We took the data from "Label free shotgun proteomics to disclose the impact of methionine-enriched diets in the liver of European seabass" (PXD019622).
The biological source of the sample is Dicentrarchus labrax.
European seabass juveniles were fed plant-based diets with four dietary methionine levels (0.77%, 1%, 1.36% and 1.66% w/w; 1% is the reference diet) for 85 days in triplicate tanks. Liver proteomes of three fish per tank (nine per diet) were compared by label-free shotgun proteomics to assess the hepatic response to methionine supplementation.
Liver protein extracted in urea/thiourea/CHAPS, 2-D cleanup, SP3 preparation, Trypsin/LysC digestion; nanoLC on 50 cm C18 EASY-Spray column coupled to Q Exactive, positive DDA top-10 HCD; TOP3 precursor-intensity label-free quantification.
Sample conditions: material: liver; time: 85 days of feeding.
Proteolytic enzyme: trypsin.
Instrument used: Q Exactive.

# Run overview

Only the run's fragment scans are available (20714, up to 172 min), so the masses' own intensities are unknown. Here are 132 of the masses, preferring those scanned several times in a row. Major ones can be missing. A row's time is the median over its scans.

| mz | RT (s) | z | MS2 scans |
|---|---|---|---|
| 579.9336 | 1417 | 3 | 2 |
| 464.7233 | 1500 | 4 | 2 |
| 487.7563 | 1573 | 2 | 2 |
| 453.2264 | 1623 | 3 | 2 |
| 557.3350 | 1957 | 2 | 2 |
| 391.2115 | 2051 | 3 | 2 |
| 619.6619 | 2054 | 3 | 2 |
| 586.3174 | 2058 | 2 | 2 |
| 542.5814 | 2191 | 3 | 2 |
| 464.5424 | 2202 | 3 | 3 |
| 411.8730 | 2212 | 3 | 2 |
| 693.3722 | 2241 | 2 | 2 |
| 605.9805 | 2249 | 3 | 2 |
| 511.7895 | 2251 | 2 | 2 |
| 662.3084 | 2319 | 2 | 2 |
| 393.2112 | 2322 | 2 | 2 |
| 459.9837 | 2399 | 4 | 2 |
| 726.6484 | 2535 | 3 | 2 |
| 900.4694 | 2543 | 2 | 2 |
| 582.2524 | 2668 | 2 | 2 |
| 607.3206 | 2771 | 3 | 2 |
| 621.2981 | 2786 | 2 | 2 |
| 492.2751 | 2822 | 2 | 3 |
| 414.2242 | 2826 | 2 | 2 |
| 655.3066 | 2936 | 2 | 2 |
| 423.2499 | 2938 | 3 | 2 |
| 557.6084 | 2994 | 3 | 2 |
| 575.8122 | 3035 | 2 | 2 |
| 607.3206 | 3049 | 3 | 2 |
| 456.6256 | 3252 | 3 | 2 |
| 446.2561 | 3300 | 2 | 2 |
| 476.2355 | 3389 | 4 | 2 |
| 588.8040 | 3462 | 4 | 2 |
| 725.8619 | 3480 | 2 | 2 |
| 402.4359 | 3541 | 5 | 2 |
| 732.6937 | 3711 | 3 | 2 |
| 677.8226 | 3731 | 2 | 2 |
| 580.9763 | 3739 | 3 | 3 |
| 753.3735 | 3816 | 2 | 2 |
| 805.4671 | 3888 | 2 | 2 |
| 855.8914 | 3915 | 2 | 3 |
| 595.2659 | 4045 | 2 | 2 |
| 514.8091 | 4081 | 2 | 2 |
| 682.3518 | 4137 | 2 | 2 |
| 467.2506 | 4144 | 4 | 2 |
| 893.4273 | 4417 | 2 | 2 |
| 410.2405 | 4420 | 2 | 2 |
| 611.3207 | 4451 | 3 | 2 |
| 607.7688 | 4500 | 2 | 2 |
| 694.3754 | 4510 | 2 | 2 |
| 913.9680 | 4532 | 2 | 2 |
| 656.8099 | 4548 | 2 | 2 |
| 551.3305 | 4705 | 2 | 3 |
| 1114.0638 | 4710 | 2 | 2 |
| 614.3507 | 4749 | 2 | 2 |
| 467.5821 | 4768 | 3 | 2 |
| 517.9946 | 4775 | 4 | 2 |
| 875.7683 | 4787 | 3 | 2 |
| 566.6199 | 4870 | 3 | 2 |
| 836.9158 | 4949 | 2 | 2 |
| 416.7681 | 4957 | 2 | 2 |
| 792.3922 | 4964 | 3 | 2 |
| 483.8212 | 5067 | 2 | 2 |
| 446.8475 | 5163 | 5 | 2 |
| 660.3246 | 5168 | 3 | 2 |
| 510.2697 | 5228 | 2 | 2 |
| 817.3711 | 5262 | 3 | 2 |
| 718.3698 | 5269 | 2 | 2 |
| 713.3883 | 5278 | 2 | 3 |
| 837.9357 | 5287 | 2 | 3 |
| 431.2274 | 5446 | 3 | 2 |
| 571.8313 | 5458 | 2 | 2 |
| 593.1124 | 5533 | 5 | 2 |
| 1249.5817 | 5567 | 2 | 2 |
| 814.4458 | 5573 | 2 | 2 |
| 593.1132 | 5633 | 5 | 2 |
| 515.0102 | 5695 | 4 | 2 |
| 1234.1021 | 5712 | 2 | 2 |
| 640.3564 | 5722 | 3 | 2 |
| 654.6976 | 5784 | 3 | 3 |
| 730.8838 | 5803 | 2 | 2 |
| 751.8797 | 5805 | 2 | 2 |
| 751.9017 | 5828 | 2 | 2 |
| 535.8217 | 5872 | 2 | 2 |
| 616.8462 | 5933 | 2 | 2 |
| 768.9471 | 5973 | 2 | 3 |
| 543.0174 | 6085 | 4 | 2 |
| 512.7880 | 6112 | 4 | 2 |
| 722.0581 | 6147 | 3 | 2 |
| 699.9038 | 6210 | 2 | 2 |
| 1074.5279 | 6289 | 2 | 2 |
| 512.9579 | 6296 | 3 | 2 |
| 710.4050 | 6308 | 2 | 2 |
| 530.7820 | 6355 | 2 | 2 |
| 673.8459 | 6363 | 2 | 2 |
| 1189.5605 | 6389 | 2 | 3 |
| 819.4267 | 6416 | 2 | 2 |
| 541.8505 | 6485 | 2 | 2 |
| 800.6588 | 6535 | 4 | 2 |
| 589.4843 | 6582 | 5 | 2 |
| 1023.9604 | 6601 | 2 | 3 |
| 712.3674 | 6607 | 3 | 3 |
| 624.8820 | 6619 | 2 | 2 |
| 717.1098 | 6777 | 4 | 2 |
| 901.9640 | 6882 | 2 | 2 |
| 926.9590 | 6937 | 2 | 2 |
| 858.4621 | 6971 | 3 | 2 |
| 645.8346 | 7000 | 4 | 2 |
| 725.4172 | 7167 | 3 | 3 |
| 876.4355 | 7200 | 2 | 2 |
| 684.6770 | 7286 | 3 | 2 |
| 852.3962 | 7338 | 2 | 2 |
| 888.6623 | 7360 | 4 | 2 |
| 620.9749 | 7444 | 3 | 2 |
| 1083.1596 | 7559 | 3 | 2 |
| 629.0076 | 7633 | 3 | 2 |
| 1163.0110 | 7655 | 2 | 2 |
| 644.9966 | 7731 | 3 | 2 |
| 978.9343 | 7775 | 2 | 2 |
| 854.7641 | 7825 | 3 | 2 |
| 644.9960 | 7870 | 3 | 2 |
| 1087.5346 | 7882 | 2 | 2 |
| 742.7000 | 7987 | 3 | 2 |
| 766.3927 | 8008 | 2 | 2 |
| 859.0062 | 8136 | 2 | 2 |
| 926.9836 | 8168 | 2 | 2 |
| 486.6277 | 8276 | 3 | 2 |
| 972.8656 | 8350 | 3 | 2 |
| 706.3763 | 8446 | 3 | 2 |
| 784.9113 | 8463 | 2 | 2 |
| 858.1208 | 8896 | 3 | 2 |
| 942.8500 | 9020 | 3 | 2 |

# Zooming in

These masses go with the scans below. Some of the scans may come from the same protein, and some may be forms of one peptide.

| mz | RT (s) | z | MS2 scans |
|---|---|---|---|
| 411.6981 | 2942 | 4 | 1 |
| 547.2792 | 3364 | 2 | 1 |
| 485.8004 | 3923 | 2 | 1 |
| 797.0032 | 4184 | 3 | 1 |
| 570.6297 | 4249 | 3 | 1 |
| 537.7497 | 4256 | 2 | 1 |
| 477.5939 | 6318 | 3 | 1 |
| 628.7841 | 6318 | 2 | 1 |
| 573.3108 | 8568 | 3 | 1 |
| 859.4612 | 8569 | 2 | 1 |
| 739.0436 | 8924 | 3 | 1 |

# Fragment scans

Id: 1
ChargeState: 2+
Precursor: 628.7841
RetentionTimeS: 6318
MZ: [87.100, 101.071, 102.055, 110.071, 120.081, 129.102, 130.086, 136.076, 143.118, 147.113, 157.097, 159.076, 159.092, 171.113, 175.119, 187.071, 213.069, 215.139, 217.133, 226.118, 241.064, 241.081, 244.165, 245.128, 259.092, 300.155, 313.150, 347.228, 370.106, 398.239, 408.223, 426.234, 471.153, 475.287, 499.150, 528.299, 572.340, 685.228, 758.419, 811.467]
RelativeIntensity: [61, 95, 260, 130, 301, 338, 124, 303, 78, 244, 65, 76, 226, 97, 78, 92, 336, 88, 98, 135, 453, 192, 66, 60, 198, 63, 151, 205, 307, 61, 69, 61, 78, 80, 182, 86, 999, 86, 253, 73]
Top hit: not identified

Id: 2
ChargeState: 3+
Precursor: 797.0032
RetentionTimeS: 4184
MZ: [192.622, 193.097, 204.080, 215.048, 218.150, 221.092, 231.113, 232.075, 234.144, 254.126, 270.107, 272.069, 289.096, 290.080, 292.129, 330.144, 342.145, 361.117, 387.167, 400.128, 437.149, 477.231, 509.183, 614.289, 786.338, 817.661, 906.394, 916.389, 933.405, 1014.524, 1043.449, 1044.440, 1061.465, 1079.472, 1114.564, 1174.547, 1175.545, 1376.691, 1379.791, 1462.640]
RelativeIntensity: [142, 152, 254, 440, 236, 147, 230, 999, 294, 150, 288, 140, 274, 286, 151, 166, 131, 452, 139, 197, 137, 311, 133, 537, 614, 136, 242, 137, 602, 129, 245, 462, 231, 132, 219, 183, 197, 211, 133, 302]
Top hit: AC(+57.02)EFAGYQC(+57.02)QIQFGDHNESK
Estimated probability: 0.99
Source protein: Talin 1 (A0A8C4IDA6)
Identified fragments: 193.097 int GY-28 | 204.080 a2 | 221.092 int GY | 232.075 b2 | 234.144 y2 | 272.069 int C(+57.02)E-18 | 289.096 int QC(+57.02) | 290.080 int C(+57.02)E | 292.129 int YQ | 361.117 b3 | 437.149 int C(+57.02)EF | 477.231 y4 | 509.183 int GYQC(+57.02) | 614.289 y5 | 786.338 y7 | 933.405 y8 | 1043.449 y9-18 | 1044.440 y9-17 | 1061.465 y9 | 1079.472 y18^2 | 1174.547 y10 | 1175.545 y10 iso1 | 1462.640 y12

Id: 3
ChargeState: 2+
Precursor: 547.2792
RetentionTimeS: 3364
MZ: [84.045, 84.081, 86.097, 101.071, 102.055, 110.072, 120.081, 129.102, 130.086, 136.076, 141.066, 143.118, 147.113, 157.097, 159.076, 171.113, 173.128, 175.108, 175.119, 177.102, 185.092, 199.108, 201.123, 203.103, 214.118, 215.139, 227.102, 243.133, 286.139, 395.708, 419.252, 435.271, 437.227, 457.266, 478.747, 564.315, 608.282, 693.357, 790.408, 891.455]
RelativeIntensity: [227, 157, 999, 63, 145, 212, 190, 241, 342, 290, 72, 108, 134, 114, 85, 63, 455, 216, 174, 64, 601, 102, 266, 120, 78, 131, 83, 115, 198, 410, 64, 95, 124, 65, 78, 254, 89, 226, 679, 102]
Top hit: TTTPEEFIR
Estimated probability: 0.99
Source protein: Talin 1 (A0A8C4IDA6)
Identified fragments: 84.045 imm E-18 | 86.097 imm L/I | 102.055 imm E | 120.081 imm F | 171.113 int TP-28 | 175.108 a2 | 175.119 y1 | 185.092 b2-18 | 199.108 int TP | 203.103 b2 | 227.102 int PE | 286.139 b3-18 | 395.708 y6^2 | 435.271 y3 | 437.227 y7-18^2 | 564.315 y4 | 693.357 y5 | 790.408 y6 | 891.455 y7

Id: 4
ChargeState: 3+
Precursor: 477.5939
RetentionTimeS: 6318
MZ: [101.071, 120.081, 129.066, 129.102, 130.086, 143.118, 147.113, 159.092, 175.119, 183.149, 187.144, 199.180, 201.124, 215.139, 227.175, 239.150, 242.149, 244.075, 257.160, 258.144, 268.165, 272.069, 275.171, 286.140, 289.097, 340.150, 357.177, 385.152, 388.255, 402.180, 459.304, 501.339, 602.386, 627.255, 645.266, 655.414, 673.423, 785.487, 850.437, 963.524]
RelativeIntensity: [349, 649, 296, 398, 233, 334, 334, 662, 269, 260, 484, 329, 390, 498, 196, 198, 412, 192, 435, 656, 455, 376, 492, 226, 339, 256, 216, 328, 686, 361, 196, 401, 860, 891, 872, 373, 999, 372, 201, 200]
Top hit: QC(+57.02)LQDLATLIQK
Estimated probability: 0.99
Source protein: Unconventional myosin-Ib (myo1b, A0A8C4HEV1)
Identified fragments: 101.071 a1 | 129.102 y1-18 | 130.086 y1-17 | 147.113 y1 | 187.144 int TL-28 | 199.180 int LI-28 | 215.139 int TL | 227.175 int LI | 242.149 int LQ | 257.160 y2-18 | 258.144 y2-17 | 272.069 b2-17 | 275.171 y2 | 289.097 b2 | 357.177 int LQD | 385.152 b3-17 | 388.255 y3 | 402.180 b3 | 501.339 y4 | 602.386 y5 | 627.255 b5-18 | 645.266 b5 | 655.414 y6-18 | 673.423 y6

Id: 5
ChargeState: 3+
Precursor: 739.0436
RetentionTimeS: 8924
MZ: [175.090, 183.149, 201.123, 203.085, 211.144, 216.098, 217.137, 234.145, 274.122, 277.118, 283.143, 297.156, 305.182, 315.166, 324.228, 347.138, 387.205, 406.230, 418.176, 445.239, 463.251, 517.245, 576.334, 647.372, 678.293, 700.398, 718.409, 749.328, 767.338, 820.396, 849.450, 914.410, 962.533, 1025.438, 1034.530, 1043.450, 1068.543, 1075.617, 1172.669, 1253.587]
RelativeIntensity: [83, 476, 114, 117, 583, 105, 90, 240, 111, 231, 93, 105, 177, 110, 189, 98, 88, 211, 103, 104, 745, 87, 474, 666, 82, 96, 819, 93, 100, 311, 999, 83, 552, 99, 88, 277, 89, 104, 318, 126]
Top hit: VSQMASYFEPLIMAAIGTASK
Estimated probability: 0.99
Source protein: Talin 1 (A0A8C4IDA6)
Identified fragments: 175.090 int MA-28 | 183.149 int PL-28 | 203.085 int MA | 211.144 int PL | 216.098 int SQ | 234.145 y2 | 274.122 int MAA | 277.118 int FE | 297.156 b3-18 | 305.182 y3 | 315.166 b3 | 324.228 int PLI | 347.138 int SQM | 387.205 int IMAA | 406.230 y4 | 418.176 int SQMA | 445.239 y5-18 | 463.251 y5 | 517.245 b5 | 576.334 y6 | 647.372 y7 | 700.398 y8-18 | 718.409 y8 | 749.328 b7-18 | 767.338 b7 | 849.450 y9 | 914.410 b8 | 962.533 y10 | 1025.438 b9-18 | 1043.450 b9 | 1075.617 y11 | 1172.669 y12 | 1253.587 b11

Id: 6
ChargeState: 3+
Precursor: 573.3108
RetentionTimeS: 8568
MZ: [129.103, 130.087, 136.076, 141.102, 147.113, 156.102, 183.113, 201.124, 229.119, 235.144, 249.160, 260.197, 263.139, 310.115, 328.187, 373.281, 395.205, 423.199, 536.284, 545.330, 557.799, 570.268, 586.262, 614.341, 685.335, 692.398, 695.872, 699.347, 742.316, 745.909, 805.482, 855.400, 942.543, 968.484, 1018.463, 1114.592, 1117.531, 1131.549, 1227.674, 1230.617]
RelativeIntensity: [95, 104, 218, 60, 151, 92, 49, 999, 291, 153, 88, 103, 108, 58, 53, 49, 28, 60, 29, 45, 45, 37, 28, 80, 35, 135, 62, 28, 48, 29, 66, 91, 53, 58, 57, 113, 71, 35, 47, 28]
Top hit: DIVYIGDHIFGDILK
Estimated probability: 0.99
Source protein: 5'-nucleotidase, cytosolic IIb (nt5c2b, A0A8C4IGP8)
Identified fragments: 129.103 y1-18 | 130.087 y1-17 | 136.076 imm Y | 147.113 y1 | 201.124 a2 | 229.119 b2 | 235.144 int VY-28 | 260.197 y2 | 263.139 int VY | 310.115 int GDH | 328.187 b3 | 373.281 y3 | 423.199 int IGDH | 545.330 y5 | 557.799 y10^2 | 614.341 y11^2 | 692.398 y6 | 695.872 y12^2 | 805.482 y7 | 942.543 y8 | 1114.592 y10 | 1227.674 y11 | 1230.617 b11

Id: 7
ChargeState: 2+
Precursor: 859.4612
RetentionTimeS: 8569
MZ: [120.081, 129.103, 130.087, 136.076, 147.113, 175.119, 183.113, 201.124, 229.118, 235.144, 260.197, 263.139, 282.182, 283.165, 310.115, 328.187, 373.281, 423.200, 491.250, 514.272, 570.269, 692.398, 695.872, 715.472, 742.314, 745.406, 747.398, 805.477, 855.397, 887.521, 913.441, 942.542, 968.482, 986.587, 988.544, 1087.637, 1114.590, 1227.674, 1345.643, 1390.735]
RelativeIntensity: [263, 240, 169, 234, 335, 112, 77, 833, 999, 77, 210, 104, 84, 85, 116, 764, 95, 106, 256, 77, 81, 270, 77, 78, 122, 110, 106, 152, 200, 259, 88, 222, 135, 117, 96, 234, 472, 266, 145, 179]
The same neutral mass as scan 6, at another charge and at about the same time. Shared peaks include scan 6's y2, y3, y6, y7, y8, y10, y11 and y12^2.
Top hit: DIVYIGDHIFGDILK
Estimated probability: 0.99
Source protein: 5'-nucleotidase, cytosolic IIb (nt5c2b, A0A8C4IGP8)
Identified fragments: 120.081 imm F | 129.103 y1-18 | 130.087 y1-17 | 136.076 imm Y | 147.113 y1 | 201.124 a2 | 229.118 b2 | 235.144 int VY-28 | 260.197 y2 | 263.139 int VY | 310.115 int GDH | 328.187 b3 | 373.281 y3 | 423.200 int IGDH | 491.250 b4 | 692.398 y6 | 695.872 y12^2 | 745.406 y13^2 | 805.477 y7 | 913.441 b8 | 942.542 y8 | 1114.590 y10 | 1227.674 y11 | 1345.643 b12 | 1390.735 y12

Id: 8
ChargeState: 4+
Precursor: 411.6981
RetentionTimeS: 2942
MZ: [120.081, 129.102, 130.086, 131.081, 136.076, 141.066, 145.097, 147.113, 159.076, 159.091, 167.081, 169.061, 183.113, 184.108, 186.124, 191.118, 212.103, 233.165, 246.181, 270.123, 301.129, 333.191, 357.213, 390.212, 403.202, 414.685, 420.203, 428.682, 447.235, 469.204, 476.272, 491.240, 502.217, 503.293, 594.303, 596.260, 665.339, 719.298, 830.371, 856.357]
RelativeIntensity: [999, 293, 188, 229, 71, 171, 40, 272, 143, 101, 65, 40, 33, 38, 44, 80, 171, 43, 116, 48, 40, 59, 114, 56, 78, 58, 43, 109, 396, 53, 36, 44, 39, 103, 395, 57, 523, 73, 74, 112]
Top hit: FLTDHSLPHNC(+57.02)FR
Estimated probability: 0.60
Not ruled out: EGGKDSYHFFTEVK 0.15; none of these 0.25
Another sequence also explains some of the peaks.
Source protein: Unconventional myosin-Ib (myo1b, A0A8C4HEV1), if the peptide is right
Identified fragments, assuming the first: 120.081 imm F | 233.165 a2 | 447.235 b8-18^2 | 596.260 y4 | 830.371 y6

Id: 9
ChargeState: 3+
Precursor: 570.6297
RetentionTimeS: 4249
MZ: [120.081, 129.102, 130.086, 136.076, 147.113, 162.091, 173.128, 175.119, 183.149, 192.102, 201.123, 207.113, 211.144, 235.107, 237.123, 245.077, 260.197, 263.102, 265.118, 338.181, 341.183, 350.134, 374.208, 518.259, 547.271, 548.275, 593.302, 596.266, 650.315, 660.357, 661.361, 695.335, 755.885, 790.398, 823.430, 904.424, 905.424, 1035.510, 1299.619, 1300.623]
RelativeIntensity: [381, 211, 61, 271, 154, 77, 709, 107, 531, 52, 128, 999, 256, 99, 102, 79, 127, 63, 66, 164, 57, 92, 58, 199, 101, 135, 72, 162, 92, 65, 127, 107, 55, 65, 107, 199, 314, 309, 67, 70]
Top hit: SLPIYTPDKVEEYR
Estimated probability: 0.99
Source protein: Unconventional myosin-Ib (myo1b, A0A8C4HEV1)
Identified fragments: 136.076 imm Y | 173.128 a2 | 175.119 y1 | 201.123 b2 | 338.181 y2 | 341.183 int PDK | 374.208 int PIY | 518.259 y8^2 | 596.266 y4 | 650.315 y10^2 | 695.335 y5 | 823.430 y6 | 1035.510 y8 | 1299.619 y10 | 1300.623 y10 iso1

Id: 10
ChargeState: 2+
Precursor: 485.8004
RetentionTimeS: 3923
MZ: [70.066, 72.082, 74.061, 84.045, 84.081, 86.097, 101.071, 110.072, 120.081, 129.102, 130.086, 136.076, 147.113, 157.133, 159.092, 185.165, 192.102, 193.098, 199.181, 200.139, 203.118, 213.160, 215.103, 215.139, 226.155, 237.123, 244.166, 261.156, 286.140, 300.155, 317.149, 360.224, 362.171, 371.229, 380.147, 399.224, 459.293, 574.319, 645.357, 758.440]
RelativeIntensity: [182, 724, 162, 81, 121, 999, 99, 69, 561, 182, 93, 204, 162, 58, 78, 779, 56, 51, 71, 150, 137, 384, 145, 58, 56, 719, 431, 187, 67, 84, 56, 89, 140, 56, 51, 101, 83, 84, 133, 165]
Top hit: VLLADVVNK
Estimated probability: 0.99
Source protein: Unconventional myosin-Ib (myo1b, A0A8C4HEV1)
Identified fragments: 72.082 imm V | 84.081 imm K-17 | 86.097 imm L/I | 129.102 y1-18 | 130.086 y1-17 | 147.113 y1 | 185.165 a2 | 213.160 b2 | 215.103 int DV | 261.156 y2 | 286.140 int ADV | 300.155 int LAD | 360.224 y3 | 399.224 int LADV | 459.293 y4 | 574.319 y5 | 645.357 y6 | 758.440 y7

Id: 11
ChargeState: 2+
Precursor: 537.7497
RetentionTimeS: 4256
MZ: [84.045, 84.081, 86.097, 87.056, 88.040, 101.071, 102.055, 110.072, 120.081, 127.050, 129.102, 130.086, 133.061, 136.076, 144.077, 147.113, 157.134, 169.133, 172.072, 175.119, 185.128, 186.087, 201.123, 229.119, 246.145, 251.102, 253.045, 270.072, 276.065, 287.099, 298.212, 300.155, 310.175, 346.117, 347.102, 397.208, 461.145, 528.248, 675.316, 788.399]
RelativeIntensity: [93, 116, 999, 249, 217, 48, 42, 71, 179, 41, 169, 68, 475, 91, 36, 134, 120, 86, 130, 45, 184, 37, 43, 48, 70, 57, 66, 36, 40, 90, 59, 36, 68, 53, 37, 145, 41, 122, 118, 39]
Top hit: NGDLFMSYK
Estimated probability: 0.99
Source protein: 5'-nucleotidase, cytosolic IIb (nt5c2b, A0A8C4IGP8)
Identified fragments: 84.081 imm K-17 | 86.097 imm L/I | 87.056 a1 | 88.040 imm D | 120.081 imm F | 129.102 y1-18 | 130.086 y1-17 | 136.076 imm Y | 144.077 a2 | 147.113 y1 | 172.072 b2 | 201.123 int DL-28 | 229.119 int DL | 251.102 int SY | 270.072 b3-17 | 287.099 b3 | 310.175 y2 | 397.208 y3 | 528.248 y4 | 675.316 y5 | 788.399 y6

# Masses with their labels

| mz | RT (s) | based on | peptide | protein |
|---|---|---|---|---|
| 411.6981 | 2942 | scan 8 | FLTDHSLPHNC(+57.02)FR (uncertain) | myo1b, if the peptide is right |
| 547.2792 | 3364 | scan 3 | TTTPEEFIR | Talin 1 (A0A8C4IDA6) |
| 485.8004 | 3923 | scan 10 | VLLADVVNK | myo1b |
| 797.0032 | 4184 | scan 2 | AC(+57.02)EFAGYQC(+57.02)QIQFGDHNESK | Talin 1 (A0A8C4IDA6) |
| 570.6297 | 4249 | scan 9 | SLPIYTPDKVEEYR | myo1b |
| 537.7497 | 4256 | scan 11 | NGDLFMSYK | nt5c2b |
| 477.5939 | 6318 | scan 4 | QC(+57.02)LQDLATLIQK | myo1b |
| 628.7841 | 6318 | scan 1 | no label | - |
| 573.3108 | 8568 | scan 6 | DIVYIGDHIFGDILK | nt5c2b |
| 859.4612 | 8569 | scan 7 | DIVYIGDHIFGDILK | nt5c2b |
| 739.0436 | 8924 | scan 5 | VSQMASYFEPLIMAAIGTASK | Talin 1 (A0A8C4IDA6) |

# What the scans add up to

- Scans 2, 3 and 5: 3 peptides of Talin 1 (A0A8C4IDA6). These scans cover residues 261-280, 1756-1776 and 2193-2201 of its 2567 residues.
- Scans 4, 9 and 10: 3 peptides of Unconventional myosin-Ib (myo1b, A0A8C4HEV1). These scans cover residues 57-70, 699-710 and 1013-1021 of its 1166 residues. Scan 8 may belong here too.
- Scans 6, 7 and 11: 2 peptides of 5'-nucleotidase, cytosolic IIb (nt5c2b, A0A8C4IGP8). These scans cover residues 204-212 and 362-376 of its 595 residues.